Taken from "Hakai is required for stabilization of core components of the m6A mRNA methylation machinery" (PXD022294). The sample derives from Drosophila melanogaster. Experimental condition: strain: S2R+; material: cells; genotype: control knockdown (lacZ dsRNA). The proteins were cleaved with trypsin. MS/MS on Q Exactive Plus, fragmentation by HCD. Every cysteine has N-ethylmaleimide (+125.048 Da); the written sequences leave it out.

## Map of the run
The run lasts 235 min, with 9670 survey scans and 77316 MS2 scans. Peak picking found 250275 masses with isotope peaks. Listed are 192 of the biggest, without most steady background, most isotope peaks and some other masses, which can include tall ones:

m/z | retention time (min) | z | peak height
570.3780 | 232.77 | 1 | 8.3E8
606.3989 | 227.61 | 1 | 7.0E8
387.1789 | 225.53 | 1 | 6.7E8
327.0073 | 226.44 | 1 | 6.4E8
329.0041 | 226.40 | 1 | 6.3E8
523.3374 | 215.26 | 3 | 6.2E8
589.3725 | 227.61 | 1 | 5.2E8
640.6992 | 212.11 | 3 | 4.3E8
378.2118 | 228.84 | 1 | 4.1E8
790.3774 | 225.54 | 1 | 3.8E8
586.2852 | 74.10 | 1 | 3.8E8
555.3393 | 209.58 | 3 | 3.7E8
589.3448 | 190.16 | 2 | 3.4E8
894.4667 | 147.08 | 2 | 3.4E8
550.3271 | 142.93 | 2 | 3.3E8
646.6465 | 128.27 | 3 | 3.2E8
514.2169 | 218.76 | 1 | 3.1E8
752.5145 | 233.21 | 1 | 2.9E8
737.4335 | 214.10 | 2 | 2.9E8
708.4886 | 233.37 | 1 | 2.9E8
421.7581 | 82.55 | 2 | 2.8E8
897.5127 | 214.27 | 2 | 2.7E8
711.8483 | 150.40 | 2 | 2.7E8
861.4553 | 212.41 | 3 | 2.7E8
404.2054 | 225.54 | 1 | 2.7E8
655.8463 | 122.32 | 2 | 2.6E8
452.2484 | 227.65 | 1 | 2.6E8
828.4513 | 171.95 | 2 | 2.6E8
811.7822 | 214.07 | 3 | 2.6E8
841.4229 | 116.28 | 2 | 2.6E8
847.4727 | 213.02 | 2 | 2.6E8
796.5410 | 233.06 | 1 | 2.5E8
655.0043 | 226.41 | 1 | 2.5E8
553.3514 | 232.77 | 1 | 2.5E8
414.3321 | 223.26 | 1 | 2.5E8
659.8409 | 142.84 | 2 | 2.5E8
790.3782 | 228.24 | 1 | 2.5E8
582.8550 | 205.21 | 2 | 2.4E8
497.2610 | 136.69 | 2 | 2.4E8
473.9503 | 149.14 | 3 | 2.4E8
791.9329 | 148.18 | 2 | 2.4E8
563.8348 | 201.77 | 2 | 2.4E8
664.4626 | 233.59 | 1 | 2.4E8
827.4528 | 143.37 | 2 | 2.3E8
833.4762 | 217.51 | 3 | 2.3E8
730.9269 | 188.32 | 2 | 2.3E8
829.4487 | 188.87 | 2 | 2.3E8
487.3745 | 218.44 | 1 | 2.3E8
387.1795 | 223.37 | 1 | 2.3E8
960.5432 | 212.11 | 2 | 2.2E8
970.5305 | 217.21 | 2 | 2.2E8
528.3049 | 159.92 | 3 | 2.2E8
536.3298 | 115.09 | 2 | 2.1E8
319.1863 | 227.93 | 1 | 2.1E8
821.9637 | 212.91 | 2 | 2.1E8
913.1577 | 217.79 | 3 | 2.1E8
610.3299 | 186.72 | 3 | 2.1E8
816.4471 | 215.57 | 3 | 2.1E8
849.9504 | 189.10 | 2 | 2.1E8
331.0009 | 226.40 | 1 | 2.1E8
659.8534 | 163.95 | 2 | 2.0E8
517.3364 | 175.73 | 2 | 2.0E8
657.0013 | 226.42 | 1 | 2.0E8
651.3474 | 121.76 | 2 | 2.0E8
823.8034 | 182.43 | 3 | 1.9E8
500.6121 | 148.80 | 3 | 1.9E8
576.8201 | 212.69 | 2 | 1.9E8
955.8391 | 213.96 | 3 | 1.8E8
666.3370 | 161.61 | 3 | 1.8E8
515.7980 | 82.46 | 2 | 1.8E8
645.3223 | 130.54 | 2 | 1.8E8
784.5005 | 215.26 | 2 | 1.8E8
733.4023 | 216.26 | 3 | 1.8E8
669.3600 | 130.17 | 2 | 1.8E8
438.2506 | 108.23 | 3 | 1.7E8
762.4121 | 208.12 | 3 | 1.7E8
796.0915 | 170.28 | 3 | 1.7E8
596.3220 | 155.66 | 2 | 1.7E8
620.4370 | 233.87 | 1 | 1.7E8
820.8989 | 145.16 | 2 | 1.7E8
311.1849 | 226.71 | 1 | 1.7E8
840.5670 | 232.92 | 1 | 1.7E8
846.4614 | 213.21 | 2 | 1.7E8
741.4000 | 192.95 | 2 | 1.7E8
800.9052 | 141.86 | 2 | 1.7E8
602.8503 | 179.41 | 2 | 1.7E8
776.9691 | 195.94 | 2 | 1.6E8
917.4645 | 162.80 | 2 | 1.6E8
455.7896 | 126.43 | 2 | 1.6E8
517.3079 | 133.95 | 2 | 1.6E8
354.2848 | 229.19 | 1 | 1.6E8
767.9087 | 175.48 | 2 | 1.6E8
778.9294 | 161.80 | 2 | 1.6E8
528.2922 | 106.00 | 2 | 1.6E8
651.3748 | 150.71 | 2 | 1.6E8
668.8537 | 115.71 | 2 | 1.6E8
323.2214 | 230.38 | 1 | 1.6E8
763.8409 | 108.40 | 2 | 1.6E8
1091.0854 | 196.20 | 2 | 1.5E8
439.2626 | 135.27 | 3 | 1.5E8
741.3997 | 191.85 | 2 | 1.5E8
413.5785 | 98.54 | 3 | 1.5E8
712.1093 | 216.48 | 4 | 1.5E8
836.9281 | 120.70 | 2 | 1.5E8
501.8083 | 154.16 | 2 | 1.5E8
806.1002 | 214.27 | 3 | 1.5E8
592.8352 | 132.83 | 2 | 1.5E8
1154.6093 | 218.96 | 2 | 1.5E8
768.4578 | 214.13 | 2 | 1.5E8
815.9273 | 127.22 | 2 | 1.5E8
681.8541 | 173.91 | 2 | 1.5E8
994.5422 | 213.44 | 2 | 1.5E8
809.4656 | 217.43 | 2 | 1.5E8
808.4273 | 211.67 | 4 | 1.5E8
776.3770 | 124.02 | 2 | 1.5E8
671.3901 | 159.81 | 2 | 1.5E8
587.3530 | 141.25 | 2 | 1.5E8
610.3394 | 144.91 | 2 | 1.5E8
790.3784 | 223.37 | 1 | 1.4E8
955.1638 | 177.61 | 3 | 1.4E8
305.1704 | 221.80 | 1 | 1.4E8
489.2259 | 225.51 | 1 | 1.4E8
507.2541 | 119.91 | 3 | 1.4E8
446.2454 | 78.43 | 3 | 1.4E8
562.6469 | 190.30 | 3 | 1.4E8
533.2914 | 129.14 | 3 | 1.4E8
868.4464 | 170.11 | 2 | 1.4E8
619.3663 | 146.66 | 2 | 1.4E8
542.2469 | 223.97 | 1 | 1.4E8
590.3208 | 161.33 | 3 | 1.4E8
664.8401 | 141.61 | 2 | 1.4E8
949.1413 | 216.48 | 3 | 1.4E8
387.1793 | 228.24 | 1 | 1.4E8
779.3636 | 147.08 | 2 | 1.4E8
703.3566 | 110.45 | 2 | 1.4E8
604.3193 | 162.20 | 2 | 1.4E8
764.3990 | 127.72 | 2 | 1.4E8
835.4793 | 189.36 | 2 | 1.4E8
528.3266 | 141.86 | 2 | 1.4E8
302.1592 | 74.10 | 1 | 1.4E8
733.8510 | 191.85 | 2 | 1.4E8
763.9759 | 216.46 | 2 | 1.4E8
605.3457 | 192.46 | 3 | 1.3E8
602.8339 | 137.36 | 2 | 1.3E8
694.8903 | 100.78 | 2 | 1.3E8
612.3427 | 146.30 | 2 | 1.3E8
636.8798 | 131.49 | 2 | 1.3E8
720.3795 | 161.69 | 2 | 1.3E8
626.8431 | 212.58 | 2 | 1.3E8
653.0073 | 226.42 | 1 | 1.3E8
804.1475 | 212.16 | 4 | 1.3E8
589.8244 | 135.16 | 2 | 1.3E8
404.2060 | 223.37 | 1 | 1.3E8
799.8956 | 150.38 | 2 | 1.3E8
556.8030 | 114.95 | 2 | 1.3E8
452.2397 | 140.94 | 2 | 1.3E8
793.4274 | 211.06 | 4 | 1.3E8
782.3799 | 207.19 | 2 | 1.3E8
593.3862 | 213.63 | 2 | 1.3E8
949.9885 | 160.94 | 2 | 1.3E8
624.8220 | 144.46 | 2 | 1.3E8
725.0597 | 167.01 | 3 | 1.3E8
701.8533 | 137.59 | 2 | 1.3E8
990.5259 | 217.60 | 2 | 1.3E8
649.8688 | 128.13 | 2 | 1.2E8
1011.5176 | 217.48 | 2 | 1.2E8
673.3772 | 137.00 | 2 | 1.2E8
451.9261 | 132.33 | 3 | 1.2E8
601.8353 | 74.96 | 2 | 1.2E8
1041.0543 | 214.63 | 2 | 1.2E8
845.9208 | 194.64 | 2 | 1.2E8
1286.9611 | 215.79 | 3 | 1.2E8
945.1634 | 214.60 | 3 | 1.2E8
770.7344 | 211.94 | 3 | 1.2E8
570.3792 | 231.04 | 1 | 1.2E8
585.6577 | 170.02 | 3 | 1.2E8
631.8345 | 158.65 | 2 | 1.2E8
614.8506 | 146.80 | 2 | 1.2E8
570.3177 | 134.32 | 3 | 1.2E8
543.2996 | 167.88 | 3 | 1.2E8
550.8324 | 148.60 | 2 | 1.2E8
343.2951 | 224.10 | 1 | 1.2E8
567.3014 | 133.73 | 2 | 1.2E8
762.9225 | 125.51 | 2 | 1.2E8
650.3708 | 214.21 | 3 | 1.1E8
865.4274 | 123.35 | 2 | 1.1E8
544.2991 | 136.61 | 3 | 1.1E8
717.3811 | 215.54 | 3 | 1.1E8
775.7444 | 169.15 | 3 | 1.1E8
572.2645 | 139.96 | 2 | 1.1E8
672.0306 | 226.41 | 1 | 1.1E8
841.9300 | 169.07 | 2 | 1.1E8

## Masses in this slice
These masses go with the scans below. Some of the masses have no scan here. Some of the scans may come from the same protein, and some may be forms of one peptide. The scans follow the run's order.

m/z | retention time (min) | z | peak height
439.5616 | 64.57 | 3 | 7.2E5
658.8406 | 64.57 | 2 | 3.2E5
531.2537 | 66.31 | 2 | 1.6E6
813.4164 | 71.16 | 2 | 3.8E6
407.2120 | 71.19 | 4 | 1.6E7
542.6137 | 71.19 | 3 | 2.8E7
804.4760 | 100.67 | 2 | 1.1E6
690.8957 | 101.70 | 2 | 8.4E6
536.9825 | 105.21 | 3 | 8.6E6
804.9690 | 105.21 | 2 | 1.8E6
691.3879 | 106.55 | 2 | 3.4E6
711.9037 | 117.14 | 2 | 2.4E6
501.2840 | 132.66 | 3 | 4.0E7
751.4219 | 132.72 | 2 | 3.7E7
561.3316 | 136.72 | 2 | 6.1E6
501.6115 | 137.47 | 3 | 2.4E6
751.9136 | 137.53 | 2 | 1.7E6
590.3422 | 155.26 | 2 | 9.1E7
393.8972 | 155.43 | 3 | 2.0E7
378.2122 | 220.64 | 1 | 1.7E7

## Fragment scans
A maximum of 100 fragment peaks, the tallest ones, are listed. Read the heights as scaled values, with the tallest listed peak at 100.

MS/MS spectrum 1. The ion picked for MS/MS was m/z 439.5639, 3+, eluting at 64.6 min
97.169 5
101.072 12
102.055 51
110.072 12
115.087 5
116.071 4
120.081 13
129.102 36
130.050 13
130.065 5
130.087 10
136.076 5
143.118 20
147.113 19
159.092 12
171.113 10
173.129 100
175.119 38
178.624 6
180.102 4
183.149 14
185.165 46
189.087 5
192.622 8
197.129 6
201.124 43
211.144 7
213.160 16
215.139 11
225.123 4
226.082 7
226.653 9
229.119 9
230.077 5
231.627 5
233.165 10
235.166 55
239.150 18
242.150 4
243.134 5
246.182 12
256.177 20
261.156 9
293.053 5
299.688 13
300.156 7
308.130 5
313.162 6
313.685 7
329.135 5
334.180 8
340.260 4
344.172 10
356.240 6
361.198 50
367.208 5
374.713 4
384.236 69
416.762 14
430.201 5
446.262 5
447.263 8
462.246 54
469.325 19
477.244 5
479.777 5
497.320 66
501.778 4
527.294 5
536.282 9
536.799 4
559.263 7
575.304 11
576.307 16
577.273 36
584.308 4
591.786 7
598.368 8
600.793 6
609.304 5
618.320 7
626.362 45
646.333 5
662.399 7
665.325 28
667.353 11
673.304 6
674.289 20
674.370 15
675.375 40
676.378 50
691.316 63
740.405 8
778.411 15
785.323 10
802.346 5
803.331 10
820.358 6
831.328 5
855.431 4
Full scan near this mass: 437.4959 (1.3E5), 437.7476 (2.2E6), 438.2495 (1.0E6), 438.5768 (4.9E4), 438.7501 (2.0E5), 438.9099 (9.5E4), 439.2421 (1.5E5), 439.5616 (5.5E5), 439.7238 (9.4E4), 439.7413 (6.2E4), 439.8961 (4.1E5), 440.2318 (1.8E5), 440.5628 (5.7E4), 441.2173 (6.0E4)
ID: VRQLENDTWR [0.99]
Protein: Filamin-A (cher, Q9VEN1)
Peak annotations:
y1+	175.119
y2+	361.198
y3+	462.246
y3++	231.627
y4+	577.273
y5+	691.316
y6+	820.358
y9++	609.304
b2+	256.177
b3+	384.236
b3++	192.622
b4+	497.320
b5+	626.362
b5++	313.685
b6+	740.405
b7+	855.431
y2-NH3+	344.172
y4-H2O+	559.263
y5-H2O+	673.304
y5-NH3+	674.289
y6-H2O+	802.346
y6-NH3+	803.331
y9-NH3++	600.793
b2-NH3+	239.150
b2-NH3++	120.081
b3-NH3+	367.208
a3+	356.240
a4+	469.325
a5+	598.368
int RQLE	527.294
imm Q	101.072
imm E	102.055
imm W	159.092

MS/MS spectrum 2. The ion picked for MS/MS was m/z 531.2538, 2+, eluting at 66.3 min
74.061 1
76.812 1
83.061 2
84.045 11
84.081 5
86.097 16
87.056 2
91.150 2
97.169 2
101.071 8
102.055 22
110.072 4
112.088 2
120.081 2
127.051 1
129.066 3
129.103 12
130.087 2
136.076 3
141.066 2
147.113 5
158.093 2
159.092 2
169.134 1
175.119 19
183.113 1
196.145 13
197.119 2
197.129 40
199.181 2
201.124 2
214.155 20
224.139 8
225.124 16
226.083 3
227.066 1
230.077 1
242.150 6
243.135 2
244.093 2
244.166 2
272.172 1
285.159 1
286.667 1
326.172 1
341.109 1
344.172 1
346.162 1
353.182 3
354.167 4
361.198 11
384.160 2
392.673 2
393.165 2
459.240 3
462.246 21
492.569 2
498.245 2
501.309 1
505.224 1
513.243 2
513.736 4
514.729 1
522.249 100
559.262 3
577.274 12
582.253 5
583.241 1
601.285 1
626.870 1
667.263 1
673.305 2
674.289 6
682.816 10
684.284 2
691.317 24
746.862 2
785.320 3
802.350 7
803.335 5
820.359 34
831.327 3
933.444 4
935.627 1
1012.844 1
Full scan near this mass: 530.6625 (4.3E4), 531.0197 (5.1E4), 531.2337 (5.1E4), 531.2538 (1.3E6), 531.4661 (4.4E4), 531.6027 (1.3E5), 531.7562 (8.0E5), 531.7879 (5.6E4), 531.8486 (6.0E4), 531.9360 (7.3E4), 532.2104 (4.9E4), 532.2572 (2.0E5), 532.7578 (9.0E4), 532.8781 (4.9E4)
Against scan 1, the neutral mass is about 255.18 Da lighter. Recurring here: that scan's y1+, y2+, y3+, y4+, y5+ and y6+. Shifted by that mass: that scan's b4+ to 242.150 (b2+ here).
ID: QLENDTWR [0.99]
Protein: Filamin-A (cher, Q9VEN1)
Peak annotations:
y1+	175.119
y2+	361.198
y3+	462.246
y4+	577.274
y5+	691.317
y5++	346.162
y6+	820.359
y7+	933.444
b2+	242.150
y1-NH3+	158.093
y2-NH3+	344.172
y4-H2O+	559.262
y5-H2O+	673.305
y5-NH3+	674.289
y6-H2O+	802.350
y6-NH3+	803.335
b2-H2O+	224.139
b2-NH3+	225.124
b3-H2O+	353.182
b3-NH3+	354.167
b5-H2O+	582.253
b5-NH3+	583.241
b6-NH3+	684.284
a1+	101.071
a2+	214.155
parent-H2O++	522.249
int EN-H2O	226.083
int ND	230.077
int LE	243.135
int EN	244.093
imm T	74.061
imm E-H2O	84.045
imm L/I	86.097
imm N	87.056
imm E	102.055
imm R-NH3	112.088
imm W	159.092

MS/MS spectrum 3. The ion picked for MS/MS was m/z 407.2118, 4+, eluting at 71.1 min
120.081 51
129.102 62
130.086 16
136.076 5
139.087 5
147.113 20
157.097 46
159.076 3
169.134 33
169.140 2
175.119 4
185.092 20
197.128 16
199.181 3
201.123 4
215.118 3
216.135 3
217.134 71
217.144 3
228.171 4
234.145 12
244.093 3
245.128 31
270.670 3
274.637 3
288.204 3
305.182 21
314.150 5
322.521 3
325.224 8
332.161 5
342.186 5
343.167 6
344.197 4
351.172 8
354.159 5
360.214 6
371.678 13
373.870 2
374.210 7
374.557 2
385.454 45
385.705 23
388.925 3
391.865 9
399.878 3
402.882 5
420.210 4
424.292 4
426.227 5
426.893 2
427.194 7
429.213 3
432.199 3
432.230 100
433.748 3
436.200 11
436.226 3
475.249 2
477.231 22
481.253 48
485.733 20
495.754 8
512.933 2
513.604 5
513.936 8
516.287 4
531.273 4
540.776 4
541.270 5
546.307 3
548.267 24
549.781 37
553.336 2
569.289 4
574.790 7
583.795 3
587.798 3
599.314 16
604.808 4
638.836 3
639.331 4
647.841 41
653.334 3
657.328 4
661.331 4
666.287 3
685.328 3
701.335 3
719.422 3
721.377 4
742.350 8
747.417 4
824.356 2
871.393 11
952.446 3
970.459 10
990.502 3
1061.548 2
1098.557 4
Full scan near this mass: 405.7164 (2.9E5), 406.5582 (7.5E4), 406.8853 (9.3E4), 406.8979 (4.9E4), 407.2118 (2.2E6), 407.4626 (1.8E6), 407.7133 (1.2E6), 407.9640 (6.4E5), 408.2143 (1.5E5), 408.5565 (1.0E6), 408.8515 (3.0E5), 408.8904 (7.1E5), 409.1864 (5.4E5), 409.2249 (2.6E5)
ID: SPFPVKVEGHAGDASK [0.99]
Protein: Filamin-A (cher, Q9VEN1)
Peak annotations:
y1+	147.113
y2+	234.145
y3+	305.182
y4+	420.210
y5+	477.231
y6+	548.267
y6++	274.637
y7+	685.328
y7++	343.167
y8+	742.350
y8++	371.678
y9+	871.393
y9++	436.200
y10+	970.459
y10++	485.733
y11+	1098.557
y11++	549.781
y12++	599.314
y12+++	399.878
y13++	647.841
y13+++	432.230
y14++	721.377
y14+++	481.253
y15+++	513.604
y15++++	385.454
b2+	185.092
b3+	332.161
b4+	429.213
b12+++	402.882
b13++	661.331
y1-H2O+	129.102
y1-NH3+	130.086
y2-H2O+	216.135
y9-H2O++	427.194
y10-H2O+	952.446
y11-H2O++	540.776
y11-NH3++	541.270
y13-H2O++	638.836
y13-NH3++	639.331
b3-H2O+	314.150
b10-NH3+	1061.548
b10-NH3++	531.273
a2+	157.097
int AS	159.076
int PV-CO	169.134
int PV	197.128
int PF-CO	217.134
int VK	228.171
int AGD	244.093
int PF	245.128
int PVK	325.224
int FPV	344.197
int PVKV	424.292
int PVKVE	553.336
imm F	120.081
y15++++ isotope	385.705
y15+++ isotope	513.936

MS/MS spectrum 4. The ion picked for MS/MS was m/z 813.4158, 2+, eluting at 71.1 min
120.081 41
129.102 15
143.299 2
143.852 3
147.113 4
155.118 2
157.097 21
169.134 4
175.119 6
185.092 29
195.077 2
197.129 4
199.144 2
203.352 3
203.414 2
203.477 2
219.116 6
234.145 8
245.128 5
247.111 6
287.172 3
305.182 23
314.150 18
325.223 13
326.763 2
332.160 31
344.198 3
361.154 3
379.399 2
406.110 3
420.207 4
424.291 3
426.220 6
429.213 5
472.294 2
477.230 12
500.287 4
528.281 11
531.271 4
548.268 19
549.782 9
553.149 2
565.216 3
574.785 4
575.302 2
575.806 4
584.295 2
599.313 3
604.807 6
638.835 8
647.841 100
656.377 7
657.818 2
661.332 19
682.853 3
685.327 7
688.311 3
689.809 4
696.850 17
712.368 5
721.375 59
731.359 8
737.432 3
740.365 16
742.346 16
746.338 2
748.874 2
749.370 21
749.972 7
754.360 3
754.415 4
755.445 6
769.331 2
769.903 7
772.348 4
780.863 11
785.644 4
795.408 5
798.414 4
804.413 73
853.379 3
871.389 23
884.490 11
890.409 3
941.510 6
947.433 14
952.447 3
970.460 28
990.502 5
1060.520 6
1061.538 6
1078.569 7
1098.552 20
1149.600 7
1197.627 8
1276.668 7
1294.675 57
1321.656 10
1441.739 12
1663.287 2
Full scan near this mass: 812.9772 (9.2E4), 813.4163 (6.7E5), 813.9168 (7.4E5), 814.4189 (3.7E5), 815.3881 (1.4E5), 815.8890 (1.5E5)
The same neutral mass as scan 3, in a different charge state and at about the same time. Recurring here: scan 3's y8+, y9+, y10+, y11+, y11++, y12++, y13++ and y14++.
ID: SPFPVKVEGHAGDASK [0.99]
Protein: Filamin-A (cher, Q9VEN1)
Peak annotations:
y1+	147.113
y2+	234.145
y3+	305.182
y4+	420.207
y5+	477.230
y6+	548.268
y7+	685.327
y8+	742.346
y9+	871.389
y10+	970.460
y11+	1098.552
y11++	549.782
y12+	1197.627
y12++	599.313
y13+	1294.675
y13++	647.841
y14+	1441.739
y14++	721.375
y15++	769.903
b2+	185.092
b3+	332.160
b4+	429.213
b5+	528.281
b6+	656.377
b7+	755.445
b8+	884.490
b9+	941.510
b10+	1078.569
b11+	1149.600
b11++	575.302
b13+	1321.656
b13++	661.332
b14++	696.850
b15++	740.365
y1-H2O+	129.102
y3-H2O+	287.172
y9-H2O+	853.379
y10-H2O+	952.447
y13-H2O+	1276.668
y13-H2O++	638.835
y14-H2O++	712.368
b3-H2O+	314.150
b7-H2O+	737.432
b10-NH3+	1061.538
b10-NH3++	531.271
b15-H2O++	731.359
a2+	157.097
a5+	500.287
parent-H2O++	804.413
int PV-CO	169.134
int PV	197.129
int PF	245.128
int PVK	325.223
int FPV	344.198
int PVKV	424.291
int FPVK	472.294
imm F	120.081
Looks chimeric with: M(ox)VNGM(ox)IGTTFDHNR/2 at m/z 812.86, with y1+ 175.119, b2+ 247.111, b3+ 361.154, y3+ 426.220, y5+ 688.311, y7+ 890.409, y8+ 947.433, y9+ 1060.520

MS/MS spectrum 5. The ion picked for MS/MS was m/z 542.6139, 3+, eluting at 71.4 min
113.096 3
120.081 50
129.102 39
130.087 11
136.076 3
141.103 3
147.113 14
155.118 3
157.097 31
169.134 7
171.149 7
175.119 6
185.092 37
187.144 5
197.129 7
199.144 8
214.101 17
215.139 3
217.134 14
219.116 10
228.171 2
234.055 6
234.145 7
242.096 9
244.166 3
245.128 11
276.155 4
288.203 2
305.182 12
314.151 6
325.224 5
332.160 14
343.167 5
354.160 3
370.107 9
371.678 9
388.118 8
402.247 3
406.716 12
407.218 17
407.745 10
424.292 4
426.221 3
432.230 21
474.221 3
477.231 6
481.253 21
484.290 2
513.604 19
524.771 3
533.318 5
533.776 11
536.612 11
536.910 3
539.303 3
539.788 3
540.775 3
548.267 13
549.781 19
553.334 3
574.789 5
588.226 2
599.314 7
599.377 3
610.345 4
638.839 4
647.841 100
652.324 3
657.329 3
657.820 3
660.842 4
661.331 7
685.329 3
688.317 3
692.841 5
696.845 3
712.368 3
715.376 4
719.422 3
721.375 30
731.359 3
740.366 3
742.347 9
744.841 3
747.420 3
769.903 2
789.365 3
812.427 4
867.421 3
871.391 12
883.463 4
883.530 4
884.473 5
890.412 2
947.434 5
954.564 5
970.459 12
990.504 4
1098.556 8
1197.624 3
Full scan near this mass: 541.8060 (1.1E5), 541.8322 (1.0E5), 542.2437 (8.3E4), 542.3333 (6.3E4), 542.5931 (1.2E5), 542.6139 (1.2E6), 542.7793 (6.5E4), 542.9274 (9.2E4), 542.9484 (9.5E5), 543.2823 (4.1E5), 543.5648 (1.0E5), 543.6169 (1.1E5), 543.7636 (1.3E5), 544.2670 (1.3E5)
Same neutral mass as scan 3, in a different charge state and at about the same time. The peaks in common include scan 3's y11+, y11++, y12++, y13++, y13+++, y14++, y14+++ and y15+++.
ID: SPFPVKVEGHAGDASK [0.99]
Protein: Filamin-A (cher, Q9VEN1)
Peak annotations:
y1+	147.113
y2+	234.145
y3+	305.182
y5+	477.231
y6+	548.267
y7+	685.329
y7++	343.167
y8+	742.347
y8++	371.678
y9+	871.391
y10+	970.459
y11+	1098.556
y11++	549.781
y12+	1197.624
y12++	599.314
y13++	647.841
y13+++	432.230
y14++	721.375
y14+++	481.253
y15++	769.903
y15+++	513.604
b2+	185.092
b3+	332.160
b10++	539.788
b13++	661.331
b14++	696.845
b15++	740.366
y1-H2O+	129.102
y1-NH3+	130.087
y11-H2O++	540.775
y13-H2O++	638.839
y14-H2O++	712.368
b3-H2O+	314.151
b13-H2O++	652.324
b15-H2O++	731.359
a2+	157.097
parent-H2O+++	536.612
int PV-CO	169.134
int PV	197.129
int PF-CO	217.134
int VK	228.171
int PF	245.128
int PVK	325.224
int PVKV	424.292
int PVKVE	553.334
imm F	120.081
Looks chimeric with: M(ox)VNGM(ox)IGTTFDHNR/3 at m/z 542.25, with y1+ 175.119, y3+ 426.221, y5+ 688.317, y6+ 789.365, y7+ 890.412, y8+ 947.434

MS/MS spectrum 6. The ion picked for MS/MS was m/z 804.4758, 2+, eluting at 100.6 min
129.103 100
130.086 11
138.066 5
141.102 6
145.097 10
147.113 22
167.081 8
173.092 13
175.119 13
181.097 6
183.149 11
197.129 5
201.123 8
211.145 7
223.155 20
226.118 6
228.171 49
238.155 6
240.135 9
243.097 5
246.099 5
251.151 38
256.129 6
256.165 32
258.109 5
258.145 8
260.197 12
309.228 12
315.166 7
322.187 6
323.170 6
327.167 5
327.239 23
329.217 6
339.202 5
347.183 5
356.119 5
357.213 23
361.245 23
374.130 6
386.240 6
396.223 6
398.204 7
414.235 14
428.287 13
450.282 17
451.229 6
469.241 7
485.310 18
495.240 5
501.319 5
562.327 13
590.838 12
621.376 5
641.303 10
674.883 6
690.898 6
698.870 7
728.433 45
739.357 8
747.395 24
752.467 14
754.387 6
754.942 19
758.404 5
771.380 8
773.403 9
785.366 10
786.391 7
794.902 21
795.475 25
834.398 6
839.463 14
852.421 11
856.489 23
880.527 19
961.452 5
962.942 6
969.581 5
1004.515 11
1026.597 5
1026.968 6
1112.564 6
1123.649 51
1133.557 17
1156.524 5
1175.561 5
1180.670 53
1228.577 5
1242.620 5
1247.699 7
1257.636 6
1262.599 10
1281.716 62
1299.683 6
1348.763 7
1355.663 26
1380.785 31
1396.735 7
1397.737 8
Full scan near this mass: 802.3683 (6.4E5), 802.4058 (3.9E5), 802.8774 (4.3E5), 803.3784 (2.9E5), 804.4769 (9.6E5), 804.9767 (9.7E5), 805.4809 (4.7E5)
ID: VKVTGPGIQPNGVTIK [0.99]
Protein: Filamin-A (cher, Q9VEN1)
Peak annotations:
y1+	147.113
y2+	260.197
y3+	361.245
y7+	728.433
y8+	856.489
y9+	969.581
y10+	1026.597
y11+	1123.649
y11++	562.327
y12+	1180.670
y12++	590.838
y13+	1281.716
y14+	1380.785
y14++	690.898
y15++	754.942
b2+	228.171
b3+	327.239
b4+	428.287
b5+	485.310
b8+	752.467
b9+	880.527
b14+	1348.763
b14++	674.883
y1-H2O+	129.103
y1-NH3+	130.086
y8-NH3+	839.463
b2-NH3+	211.145
b3-H2O+	309.228
b7-H2O+	621.376
parent-H2O++	795.475
int VT	201.123
int QP	226.118
int VTG-H2O	240.135
int TGP	256.129
int VTG	258.145
int KVT	329.217
int IQP	339.202
int KVTG	386.240
int PGIQ	396.223
int PNGVT	469.241

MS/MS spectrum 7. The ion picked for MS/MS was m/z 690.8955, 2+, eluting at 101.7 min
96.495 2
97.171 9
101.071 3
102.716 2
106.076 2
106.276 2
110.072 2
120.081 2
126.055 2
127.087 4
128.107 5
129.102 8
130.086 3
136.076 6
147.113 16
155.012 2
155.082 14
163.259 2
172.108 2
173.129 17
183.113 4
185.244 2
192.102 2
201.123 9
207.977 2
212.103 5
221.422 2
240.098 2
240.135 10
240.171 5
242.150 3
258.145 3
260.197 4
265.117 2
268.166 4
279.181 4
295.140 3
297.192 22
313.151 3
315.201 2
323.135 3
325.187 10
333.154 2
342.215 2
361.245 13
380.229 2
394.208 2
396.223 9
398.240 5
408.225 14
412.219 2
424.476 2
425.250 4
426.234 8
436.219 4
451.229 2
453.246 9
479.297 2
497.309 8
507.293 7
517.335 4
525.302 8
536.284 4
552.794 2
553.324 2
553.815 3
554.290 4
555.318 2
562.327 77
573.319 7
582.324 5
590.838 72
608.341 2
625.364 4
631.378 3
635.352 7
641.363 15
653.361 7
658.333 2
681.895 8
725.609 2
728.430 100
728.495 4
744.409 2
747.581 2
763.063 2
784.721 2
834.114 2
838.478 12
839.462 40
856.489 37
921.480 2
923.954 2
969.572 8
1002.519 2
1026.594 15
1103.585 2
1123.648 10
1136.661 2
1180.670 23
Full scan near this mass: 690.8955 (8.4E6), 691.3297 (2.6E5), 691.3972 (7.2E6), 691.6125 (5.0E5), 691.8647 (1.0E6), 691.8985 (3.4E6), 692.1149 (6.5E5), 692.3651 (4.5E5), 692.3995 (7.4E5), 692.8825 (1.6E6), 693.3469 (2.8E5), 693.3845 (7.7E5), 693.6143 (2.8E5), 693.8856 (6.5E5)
Against scan 6, the neutral mass is about 227.16 Da lighter. Shared peaks include scan 6's y7+, y8+, y9+, y10+, y11+, y11++, y12+ and y12++. Moved by the same mass, divided by the ion's charge: that scan's b4+ to 201.123 (b2+ here), b5+ to 258.145 (b3+ here), b8+ to 525.302 (b6+ here), b9+ to 653.361 (b7+ here), y15++ to 641.363 (y13++ here).
ID: VTGPGIQPNGVTIK [0.99]
Protein: Filamin-A (cher, Q9VEN1)
Peak annotations:
y1+	147.113
y2+	260.197
y3+	361.245
y5+	517.335
y6+	631.378
y7+	728.430
y8+	856.489
y9+	969.572
y10+	1026.594
y11+	1123.648
y11++	562.327
y12+	1180.670
y12++	590.838
y13++	641.363
b2+	201.123
b3+	258.145
b5+	412.219
b6+	525.302
b7+	653.361
b10+	921.480
y1-H2O+	129.102
y1-NH3+	130.086
y8-H2O+	838.478
y8-NH3+	839.462
y11-H2O++	553.324
y11-NH3++	553.815
y12-NH3++	582.324
b2-H2O+	183.113
b3-H2O+	240.135
b5-H2O+	394.208
b6-H2O+	507.293
b7-H2O+	635.352
b12-H2O+	1103.585
a2+	173.129
a6+	497.309
a7+	625.364
parent-H2O++	681.895
int GP-CO	127.087
int GP	155.082
int PN	212.103
int IQ	242.150
int PGI	268.166
int TGPG	313.151
int GPGI	325.187
int PGIQ	396.223
int IQPN	453.246
imm Q	101.071

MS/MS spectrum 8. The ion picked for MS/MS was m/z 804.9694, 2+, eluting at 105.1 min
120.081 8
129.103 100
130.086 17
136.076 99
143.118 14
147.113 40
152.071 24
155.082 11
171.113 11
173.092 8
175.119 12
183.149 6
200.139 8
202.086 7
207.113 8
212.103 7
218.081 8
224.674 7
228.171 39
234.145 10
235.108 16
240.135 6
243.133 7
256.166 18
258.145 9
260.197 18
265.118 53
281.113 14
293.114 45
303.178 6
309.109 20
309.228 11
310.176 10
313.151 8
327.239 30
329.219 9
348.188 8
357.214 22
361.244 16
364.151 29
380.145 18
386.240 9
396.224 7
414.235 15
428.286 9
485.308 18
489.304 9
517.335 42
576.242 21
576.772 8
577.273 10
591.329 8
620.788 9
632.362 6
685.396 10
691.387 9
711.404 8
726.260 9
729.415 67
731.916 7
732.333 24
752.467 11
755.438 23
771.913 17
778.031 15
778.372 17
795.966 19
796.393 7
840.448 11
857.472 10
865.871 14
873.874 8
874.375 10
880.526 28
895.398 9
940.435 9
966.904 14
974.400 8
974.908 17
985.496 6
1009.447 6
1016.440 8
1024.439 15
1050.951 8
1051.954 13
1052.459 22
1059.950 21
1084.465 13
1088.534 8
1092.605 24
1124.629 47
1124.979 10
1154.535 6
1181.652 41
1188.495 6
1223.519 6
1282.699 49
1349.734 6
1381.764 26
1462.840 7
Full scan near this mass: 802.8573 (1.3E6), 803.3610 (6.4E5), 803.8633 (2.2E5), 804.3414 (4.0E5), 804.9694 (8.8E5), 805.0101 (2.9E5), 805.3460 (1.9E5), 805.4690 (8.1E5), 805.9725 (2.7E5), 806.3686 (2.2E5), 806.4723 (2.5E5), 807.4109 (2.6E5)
Compared with scan 6, the neutral mass is about 0.99 Da heavier. Recurring here: scan 6's b3+, b4+, b5+, b8+, b9+, y1+, y2+ and y3+. Moved by the same mass: that scan's b14+ to 1349.734, y7+ to 729.415, y8+ to 857.472, y11+ to 1124.629, y12+ to 1181.652.
ID: VKVTGPGIQPN(deam)GVTIK [0.99]
Protein: Filamin-A (cher, Q9VEN1)
Peak annotations:
y1+	147.113
y2+	260.197
y3+	361.244
y5+	517.335
y6+	632.362
y7+	729.415
y8+	857.472
y11+	1124.629
y12+	1181.652
y12++	591.329
y13+	1282.699
y14+	1381.764
y14++	691.387
y15++	755.438
b2+	228.171
b3+	327.239
b4+	428.286
b5+	485.308
b8+	752.467
b9+	880.526
b11+	1092.605
b14+	1349.734
b15++	731.916
y1-H2O+	129.103
y1-NH3+	130.086
y7-H2O+	711.404
y8-NH3+	840.448
b3-H2O+	309.228
parent-H2O++	795.966
int GPG	212.103
int VTG-H2O	240.135
int VTG	258.145
int TGPG	313.151
int KVT	329.219
int KVTG	386.240
int PGIQ	396.224

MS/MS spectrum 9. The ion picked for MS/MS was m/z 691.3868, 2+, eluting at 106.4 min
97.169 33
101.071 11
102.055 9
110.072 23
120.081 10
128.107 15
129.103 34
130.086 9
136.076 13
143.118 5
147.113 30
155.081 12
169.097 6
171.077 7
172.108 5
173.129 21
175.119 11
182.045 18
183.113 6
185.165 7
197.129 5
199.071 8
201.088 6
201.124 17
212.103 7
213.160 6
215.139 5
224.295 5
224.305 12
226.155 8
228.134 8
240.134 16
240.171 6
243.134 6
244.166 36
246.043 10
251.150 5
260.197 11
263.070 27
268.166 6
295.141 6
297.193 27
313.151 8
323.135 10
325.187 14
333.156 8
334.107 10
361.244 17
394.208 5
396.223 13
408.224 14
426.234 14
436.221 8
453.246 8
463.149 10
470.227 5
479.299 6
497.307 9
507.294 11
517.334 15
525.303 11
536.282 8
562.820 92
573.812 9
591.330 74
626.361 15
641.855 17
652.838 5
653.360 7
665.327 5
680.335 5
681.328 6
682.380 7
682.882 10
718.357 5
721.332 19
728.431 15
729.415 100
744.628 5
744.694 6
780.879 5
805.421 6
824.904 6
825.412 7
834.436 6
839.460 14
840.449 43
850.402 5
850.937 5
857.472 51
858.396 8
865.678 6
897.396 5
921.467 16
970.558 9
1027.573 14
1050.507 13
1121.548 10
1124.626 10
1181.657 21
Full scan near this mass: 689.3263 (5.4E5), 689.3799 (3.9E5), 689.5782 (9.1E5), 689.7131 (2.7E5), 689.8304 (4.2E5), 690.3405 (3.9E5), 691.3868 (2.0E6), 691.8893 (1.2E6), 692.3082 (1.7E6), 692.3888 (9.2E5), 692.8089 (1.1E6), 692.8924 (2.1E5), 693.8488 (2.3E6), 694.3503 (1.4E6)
Against scan 7, this peptide measures about 0.98 Da heavier. The peaks in common include that scan's b2+, b6+, b7+, y1+, y2+, y3+ and y5+. Shifted by that mass: scan 7's y7+ to 729.415, y8+ to 857.472, y9+ to 970.558, y10+ to 1027.573, y11+ to 1124.626.
ID: VTGPGIQPN(deam)GVTIK [0.98]
Protein: Filamin-A (cher, Q9VEN1)
Peak annotations:
y1+	147.113
y2+	260.197
y3+	361.244
y5+	517.334
y7+	729.415
y8+	857.472
y9+	970.558
y10+	1027.573
y11+	1124.626
y11++	562.820
y12+	1181.657
y12++	591.330
y13++	641.855
b2+	201.124
b6+	525.303
b7+	653.360
y1-H2O+	129.103
y1-NH3+	130.086
y8-H2O+	839.460
y8-NH3+	840.449
b2-H2O+	183.113
b3-H2O+	240.134
b5-H2O+	394.208
b6-H2O+	507.294
a2+	173.129
a6+	497.307
parent-H2O++	682.380
parent-NH3++	682.882
int GP	155.081
int TI-H2O	197.129
int GPG	212.103
int TI	215.139
int PGI	268.166
int TGPG	313.151
int GPGI	325.187
int PGIQ	396.223
int PN(deam)GVT	470.227
imm Q	101.071

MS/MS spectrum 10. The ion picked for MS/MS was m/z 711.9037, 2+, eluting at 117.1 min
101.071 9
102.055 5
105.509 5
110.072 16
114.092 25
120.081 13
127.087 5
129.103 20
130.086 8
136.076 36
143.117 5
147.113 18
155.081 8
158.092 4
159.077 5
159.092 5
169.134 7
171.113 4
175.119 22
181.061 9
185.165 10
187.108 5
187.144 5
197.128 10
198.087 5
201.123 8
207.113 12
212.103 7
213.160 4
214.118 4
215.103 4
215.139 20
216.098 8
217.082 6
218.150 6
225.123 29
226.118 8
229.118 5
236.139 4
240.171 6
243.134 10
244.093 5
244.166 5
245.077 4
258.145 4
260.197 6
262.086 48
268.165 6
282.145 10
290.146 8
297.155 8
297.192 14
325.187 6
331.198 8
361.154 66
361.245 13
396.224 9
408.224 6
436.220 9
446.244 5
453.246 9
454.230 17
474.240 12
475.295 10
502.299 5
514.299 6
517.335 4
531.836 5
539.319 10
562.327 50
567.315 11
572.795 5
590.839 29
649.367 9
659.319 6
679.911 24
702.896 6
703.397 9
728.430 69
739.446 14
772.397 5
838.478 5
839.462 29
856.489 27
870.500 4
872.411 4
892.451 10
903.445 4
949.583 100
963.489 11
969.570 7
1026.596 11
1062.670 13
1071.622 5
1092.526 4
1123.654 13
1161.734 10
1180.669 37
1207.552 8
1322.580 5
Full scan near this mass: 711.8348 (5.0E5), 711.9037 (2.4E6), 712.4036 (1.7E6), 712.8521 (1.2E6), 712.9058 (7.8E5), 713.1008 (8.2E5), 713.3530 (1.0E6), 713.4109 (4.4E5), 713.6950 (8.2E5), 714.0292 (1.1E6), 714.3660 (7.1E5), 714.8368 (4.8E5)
Compared with scan 7, the neutral mass is about 42.02 Da heavier. Shared peaks include that scan's y7+, y8+, y9+, y10+, y11+, y11++, y12+ and y12++. Shifted by that mass: scan 7's b2+ to 243.134, b5+ to 454.230, b6+ to 567.315, b10+ to 963.489.
ID: (ac)-VTGPGIQPNGVTIK [0.80]; or other [0.20]
Protein: Filamin-A (cher, Q9VEN1), if the peptide is right
Peak annotations:
y1+	147.113
y2+	260.197
y3+	361.245
y5+	517.335
y7+	728.430
y8+	856.489
y9+	969.570
y10+	1026.596
y11+	1123.654
y11++	562.327
y12+	1180.669
y12++	590.839
b2+	243.134
b5+	454.230
b6+	567.315
b10+	963.489
y1-H2O+	129.103
y1-NH3+	130.086
y8-H2O+	838.478
y8-NH3+	839.462
b2-H2O+	225.123
b3-H2O+	282.145
b5-H2O+	436.220
a1+	114.092
a2+	215.139
a6+	539.319
parent-H2O++	702.896
int GPG	212.103
int GVT	258.145
int PGI	268.165
int GPGI	325.187
int PGIQ	396.224
int IQPN	453.246
imm Q	101.071
parent-H2O++ isotope	703.397

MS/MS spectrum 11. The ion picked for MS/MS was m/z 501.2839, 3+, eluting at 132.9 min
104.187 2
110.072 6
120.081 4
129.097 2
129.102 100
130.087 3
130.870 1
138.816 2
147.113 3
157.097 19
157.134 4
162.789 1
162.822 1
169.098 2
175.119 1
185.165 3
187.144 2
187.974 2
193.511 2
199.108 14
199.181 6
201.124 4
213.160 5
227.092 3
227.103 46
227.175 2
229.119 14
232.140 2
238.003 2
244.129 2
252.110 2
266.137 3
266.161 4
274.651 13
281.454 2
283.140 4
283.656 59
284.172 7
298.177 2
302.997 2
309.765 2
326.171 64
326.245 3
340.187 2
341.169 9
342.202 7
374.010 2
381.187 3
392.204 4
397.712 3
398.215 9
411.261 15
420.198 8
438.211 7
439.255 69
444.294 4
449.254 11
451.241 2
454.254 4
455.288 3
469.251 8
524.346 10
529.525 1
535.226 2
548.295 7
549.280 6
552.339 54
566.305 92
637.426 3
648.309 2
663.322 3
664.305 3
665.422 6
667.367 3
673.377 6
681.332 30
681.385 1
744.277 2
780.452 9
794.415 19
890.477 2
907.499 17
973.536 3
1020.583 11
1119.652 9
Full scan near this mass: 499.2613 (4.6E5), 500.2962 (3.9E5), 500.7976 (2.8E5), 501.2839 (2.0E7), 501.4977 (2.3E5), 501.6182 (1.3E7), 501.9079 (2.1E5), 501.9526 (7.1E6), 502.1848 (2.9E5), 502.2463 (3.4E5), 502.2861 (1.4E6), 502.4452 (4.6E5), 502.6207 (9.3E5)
ID: GVPEVIIIDPANHK [0.99]
Protein: Filamin-A (cher, Q9VEN1)
Peak annotations:
y1+	147.113
y2+	284.172
y3+	398.215
y4+	469.251
y5+	566.305
y5++	283.656
y6+	681.332
y6++	341.169
y7+	794.415
y7++	397.712
y8+	907.499
y8++	454.254
y9+	1020.583
y10+	1119.652
y12++	673.377
y12+++	449.254
b2+	157.097
y1-NH3+	130.087
y2-H2O+	266.161
y3-NH3+	381.187
y4-H2O+	451.241
y5-NH3+	549.280
y6-H2O+	663.322
y6-NH3+	664.305
y8-NH3+	890.477
a2+	129.102
int PA	169.098
int VI-CO	185.165
int PE-CO	199.108
int II-CO	199.181
int EV-CO	201.124
int VI	213.160
int PE	227.103
int II	227.175
int EV	229.119
int NH	252.110
int PAN	283.140
int VPE	326.171
int VII	326.245
int EVI	342.202
int PANH	420.198
int PEVI	439.255
int EVII	455.288
int PEVII	552.339
int PEVIII	665.422
imm H	110.072

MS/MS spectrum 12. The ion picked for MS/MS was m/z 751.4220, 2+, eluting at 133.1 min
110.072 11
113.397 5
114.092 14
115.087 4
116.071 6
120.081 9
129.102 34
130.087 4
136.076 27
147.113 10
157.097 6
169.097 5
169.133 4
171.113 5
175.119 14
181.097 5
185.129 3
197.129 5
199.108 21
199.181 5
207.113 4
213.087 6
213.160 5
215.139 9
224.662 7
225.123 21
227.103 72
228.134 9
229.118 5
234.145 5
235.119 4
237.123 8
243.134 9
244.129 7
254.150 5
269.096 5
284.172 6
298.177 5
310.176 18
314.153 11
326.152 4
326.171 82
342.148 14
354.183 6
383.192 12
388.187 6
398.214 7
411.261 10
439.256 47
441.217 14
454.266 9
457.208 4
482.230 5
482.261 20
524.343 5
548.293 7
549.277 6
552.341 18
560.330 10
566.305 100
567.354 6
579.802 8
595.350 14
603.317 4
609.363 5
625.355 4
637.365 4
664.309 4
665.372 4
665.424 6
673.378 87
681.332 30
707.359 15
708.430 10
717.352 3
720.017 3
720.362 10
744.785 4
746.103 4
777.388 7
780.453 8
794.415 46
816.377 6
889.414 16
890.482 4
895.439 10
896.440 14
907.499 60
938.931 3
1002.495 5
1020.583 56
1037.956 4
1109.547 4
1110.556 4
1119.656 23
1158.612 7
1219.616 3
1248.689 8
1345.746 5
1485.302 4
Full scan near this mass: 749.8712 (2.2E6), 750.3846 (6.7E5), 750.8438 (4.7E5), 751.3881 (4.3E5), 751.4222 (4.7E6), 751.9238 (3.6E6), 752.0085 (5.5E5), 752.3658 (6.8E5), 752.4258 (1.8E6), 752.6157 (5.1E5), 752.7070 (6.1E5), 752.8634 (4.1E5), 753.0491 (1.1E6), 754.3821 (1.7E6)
The same neutral mass as scan 11, at another charge and at about the same time. Recurring here: that scan's y3+, y5+, y6+, y7+, y8+, y9+, y10+ and y12++.
ID: GVPEVIIIDPANHK [0.99]
Protein: Filamin-A (cher, Q9VEN1)
Peak annotations:
y1+	147.113
y2+	284.172
y3+	398.214
y5+	566.305
y6+	681.332
y7+	794.415
y8+	907.499
y9+	1020.583
y10+	1119.656
y10++	560.330
y11+	1248.689
y12+	1345.746
y12++	673.378
b2+	157.097
b3+	254.150
b4+	383.192
b5+	482.261
b6+	595.350
b7+	708.430
y1-NH3+	130.087
y5-NH3+	549.277
y6-NH3+	664.309
y7-NH3+	777.388
a2+	129.102
a5+	454.266
a6+	567.354
int PA	169.097
int VP-CO	169.133
int VP	197.129
int PE-CO	199.108
int DP	213.087
int VI	213.160
int PE	227.103
int EV	229.118
int VPE	326.171
int PEVI	439.256
int PEVII	552.341
int PEVIII	665.424
imm H	110.072

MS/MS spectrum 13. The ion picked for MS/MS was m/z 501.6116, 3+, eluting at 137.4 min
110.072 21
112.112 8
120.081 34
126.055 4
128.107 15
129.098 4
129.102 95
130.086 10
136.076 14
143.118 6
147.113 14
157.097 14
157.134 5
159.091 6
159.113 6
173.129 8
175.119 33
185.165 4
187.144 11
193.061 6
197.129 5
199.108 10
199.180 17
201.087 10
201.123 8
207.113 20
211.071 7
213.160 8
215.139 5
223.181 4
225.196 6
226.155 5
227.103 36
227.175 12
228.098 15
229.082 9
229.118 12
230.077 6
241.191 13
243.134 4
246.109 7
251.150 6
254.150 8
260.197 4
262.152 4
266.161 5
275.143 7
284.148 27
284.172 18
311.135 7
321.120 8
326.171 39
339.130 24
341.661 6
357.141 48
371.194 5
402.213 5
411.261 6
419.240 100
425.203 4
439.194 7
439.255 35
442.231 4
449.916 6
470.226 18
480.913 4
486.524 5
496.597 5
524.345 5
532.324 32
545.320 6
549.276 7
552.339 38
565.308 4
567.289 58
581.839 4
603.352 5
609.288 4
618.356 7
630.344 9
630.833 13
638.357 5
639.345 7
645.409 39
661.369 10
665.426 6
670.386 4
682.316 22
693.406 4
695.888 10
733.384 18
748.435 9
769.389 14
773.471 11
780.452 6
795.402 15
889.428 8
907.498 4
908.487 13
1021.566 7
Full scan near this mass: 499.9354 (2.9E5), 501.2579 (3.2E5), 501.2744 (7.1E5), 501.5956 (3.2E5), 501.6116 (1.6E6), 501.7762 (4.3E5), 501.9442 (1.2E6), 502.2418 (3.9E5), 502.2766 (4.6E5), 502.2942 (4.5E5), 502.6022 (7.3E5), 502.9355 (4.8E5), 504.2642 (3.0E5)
Compared with scan 11, this peptide measures about 0.98 Da heavier. The peaks in common include that scan's b2+, y1+ and y2+. Shifted by that mass, divided by the ion's charge: that scan's y5+ to 567.289, y5++ to 284.148, y6+ to 682.316, y6++ to 341.661, y7+ to 795.402.
ID: GVPEVIIIDPAN(deam)HK [0.95]
Protein: Filamin-A (cher, Q9VEN1)
Peak annotations:
y1+	147.113
y2+	284.172
y5+	567.289
y5++	284.148
y6+	682.316
y6++	341.661
y7+	795.402
y8+	908.487
y9+	1021.566
b2+	157.097
b3+	254.150
y1-NH3+	130.086
y2-H2O+	266.161
a2+	129.102
a3+	226.155
int VPE	326.171
int PEVI	439.255
int PEVII	552.339
int PEVIII	665.426
imm H	110.072

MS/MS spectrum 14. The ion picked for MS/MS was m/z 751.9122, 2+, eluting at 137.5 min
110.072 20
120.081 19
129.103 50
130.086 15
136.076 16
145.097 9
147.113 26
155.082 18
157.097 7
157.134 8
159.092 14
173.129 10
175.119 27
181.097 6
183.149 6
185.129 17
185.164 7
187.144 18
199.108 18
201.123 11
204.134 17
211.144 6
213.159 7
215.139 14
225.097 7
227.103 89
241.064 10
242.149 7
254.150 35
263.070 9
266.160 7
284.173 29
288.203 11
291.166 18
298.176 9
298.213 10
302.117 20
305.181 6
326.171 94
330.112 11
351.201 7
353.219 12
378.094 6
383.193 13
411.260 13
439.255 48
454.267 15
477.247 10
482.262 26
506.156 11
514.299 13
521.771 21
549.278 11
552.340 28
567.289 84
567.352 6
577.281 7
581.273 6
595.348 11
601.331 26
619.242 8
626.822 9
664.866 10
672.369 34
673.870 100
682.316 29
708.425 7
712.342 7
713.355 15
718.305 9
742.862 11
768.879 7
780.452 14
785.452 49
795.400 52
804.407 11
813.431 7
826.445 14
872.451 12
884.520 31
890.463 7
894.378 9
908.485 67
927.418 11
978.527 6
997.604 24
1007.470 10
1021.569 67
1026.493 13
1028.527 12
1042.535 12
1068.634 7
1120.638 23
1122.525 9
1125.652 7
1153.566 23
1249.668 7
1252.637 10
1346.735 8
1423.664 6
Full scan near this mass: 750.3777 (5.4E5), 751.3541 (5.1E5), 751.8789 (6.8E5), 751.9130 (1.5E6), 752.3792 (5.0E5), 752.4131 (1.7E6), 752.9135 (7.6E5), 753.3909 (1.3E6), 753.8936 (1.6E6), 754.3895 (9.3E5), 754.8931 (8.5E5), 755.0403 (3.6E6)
Same neutral mass as scan 13, in a different charge state and at about the same time. Recurring here: scan 13's b3+, y1+, y2+, y5+, y6+, y7+, y8+ and y9+.
ID: GVPEVIIIDPAN(deam)HK [0.95]
Protein: Filamin-A (cher, Q9VEN1)
Peak annotations:
y1+	147.113
y2+	284.173
y5+	567.289
y6+	682.316
y7+	795.400
y8+	908.485
y9+	1021.569
y10+	1120.638
y12+	1346.735
y12++	673.870
b2+	157.097
b3+	254.150
b4+	383.193
b5+	482.262
b6+	595.348
b7+	708.425
y1-NH3+	130.086
y2-H2O+	266.160
y12-H2O++	664.866
a2+	129.103
a5+	454.267
a6+	567.352
int VPE	326.171
int PEVI	439.255
int PEVII	552.340
imm H	110.072

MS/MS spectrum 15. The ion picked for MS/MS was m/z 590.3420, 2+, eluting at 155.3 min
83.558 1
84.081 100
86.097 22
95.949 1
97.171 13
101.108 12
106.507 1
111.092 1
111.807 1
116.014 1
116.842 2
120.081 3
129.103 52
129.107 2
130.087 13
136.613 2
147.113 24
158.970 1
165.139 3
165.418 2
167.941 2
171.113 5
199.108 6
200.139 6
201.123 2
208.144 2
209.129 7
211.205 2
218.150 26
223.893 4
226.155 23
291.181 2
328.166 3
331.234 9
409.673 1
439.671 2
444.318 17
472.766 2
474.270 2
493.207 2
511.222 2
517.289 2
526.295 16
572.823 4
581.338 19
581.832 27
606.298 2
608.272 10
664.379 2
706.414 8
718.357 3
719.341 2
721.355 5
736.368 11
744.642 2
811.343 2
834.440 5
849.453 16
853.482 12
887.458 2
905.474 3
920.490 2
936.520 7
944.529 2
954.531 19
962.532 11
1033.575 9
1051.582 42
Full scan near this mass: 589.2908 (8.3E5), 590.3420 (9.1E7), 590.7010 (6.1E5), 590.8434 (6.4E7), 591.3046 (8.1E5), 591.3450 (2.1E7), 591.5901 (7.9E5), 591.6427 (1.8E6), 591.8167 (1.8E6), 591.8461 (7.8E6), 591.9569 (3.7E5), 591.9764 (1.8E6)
ID: KPTFFDILAK [0.99]
Protein: Filamin-A (cher, Q9VEN1)
Peak annotations:
y1+	147.113
y2+	218.150
y3+	331.234
y4+	444.318
y6+	706.414
y7+	853.482
y8+	954.531
y9+	1051.582
y9++	526.295
b2+	226.155
b4+	474.270
b6+	736.368
b7+	849.453
b8+	962.532
b9+	1033.575
b9++	517.289
y1-H2O+	129.103
y1-NH3+	130.087
y2-H2O+	200.139
y2-NH3+	201.123
y8-H2O+	936.520
b2-H2O+	208.144
b2-NH3+	209.129
b6-H2O+	718.357
b6-NH3+	719.341
b8-H2O+	944.529
b8-H2O++	472.766
a1+	101.108
parent-H2O++	581.338
parent-NH3++	581.832
int PT-CO	171.113
int PT	199.108
int TFFD	511.222
int PTFFD	608.272
int PTFFDI	721.355
imm K-NH3	84.081
imm L/I	86.097
imm F	120.081

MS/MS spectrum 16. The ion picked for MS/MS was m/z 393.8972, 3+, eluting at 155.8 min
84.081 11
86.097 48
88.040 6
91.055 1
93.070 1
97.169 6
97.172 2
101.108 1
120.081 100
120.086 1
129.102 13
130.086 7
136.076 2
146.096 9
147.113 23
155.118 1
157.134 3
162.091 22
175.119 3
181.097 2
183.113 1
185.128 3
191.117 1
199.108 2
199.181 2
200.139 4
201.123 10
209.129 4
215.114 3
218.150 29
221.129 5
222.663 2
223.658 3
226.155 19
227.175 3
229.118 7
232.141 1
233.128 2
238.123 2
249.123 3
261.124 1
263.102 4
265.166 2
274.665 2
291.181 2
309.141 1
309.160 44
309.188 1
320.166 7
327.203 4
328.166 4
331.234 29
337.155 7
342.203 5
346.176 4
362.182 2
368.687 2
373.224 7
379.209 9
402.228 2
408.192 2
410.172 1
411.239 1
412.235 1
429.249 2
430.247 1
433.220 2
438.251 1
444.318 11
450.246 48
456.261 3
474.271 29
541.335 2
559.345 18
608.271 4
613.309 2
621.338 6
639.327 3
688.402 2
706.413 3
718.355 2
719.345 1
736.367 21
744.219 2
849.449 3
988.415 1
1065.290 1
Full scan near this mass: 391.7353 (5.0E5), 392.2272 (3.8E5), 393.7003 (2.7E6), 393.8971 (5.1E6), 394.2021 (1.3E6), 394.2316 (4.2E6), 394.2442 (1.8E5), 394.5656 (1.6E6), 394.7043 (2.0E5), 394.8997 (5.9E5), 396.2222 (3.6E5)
The same neutral mass as scan 15, at another charge. Recurring here: scan 15's b4+, b6+, b7+, y1+, y2+, y3+, y4+ and y6+.
ID: KPTFFDILAK [0.99]
Protein: Filamin-A (cher, Q9VEN1)
Peak annotations:
y1+	147.113
y2+	218.150
y3+	331.234
y4+	444.318
y4++	222.663
y5+	559.345
y6+	706.413
b2+	226.155
b3+	327.203
b4+	474.271
b5+	621.338
b6+	736.367
b6++	368.687
b7+	849.449
y1-H2O+	129.102
y1-NH3+	130.086
y2-H2O+	200.139
y2-NH3+	201.123
y5-H2O+	541.335
y6-H2O+	688.402
b2-NH3+	209.129
b4-H2O+	456.261
b6-H2O+	718.355
b6-NH3+	719.345
a1+	101.108
int LA-CO	157.134
int PT-H2O	181.097
int LA	185.128
int PT	199.108
int IL-CO	199.181
int TF-CO	221.129
int IL	227.175
int DI	229.118
int TF	249.123
int FD	263.102
int PTF-H2O	328.166
int DIL	342.203
int PTF	346.176
int FFD	410.172
int PTFFD	608.271
imm K-NH3	84.081
imm L/I	86.097
imm D	88.040
imm F	120.081

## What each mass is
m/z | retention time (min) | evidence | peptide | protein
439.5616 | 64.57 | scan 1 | VRQLENDTWR | cher
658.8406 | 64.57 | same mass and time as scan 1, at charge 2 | VRQLENDTWR | cher
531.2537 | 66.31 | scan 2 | QLENDTWR | cher
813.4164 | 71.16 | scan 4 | SPFPVKVEGHAGDASK | cher
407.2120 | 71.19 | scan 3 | SPFPVKVEGHAGDASK | cher
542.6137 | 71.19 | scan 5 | SPFPVKVEGHAGDASK | cher
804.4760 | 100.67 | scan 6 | VKVTGPGIQPNGVTIK | cher
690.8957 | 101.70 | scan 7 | VTGPGIQPNGVTIK | cher
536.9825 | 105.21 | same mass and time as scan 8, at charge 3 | VKVTGPGIQPN(deam)GVTIK | cher
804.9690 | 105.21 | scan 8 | VKVTGPGIQPN(deam)GVTIK | cher
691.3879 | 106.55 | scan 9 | VTGPGIQPN(deam)GVTIK | cher
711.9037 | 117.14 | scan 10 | (ac)-VTGPGIQPNGVTIK (uncertain) | cher, if the peptide is right
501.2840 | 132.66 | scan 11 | GVPEVIIIDPANHK | cher
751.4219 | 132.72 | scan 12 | GVPEVIIIDPANHK | cher
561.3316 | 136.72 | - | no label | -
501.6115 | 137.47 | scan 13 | GVPEVIIIDPAN(deam)HK | cher
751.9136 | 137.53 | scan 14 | GVPEVIIIDPAN(deam)HK | cher
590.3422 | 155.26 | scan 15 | KPTFFDILAK | cher
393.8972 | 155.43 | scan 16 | KPTFFDILAK | cher
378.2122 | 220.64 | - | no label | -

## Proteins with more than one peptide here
- Scans 1, 2, 3, 4, 5, 6, 7, 8, 9, 11, 12, 13, 14, 15 and 16: 7 peptides of Filamin-A (cher, Q9VEN1). These scans cover residues 341-382, 387-400 and 407-416 of its 2210 residues. Scan 10 may belong here too.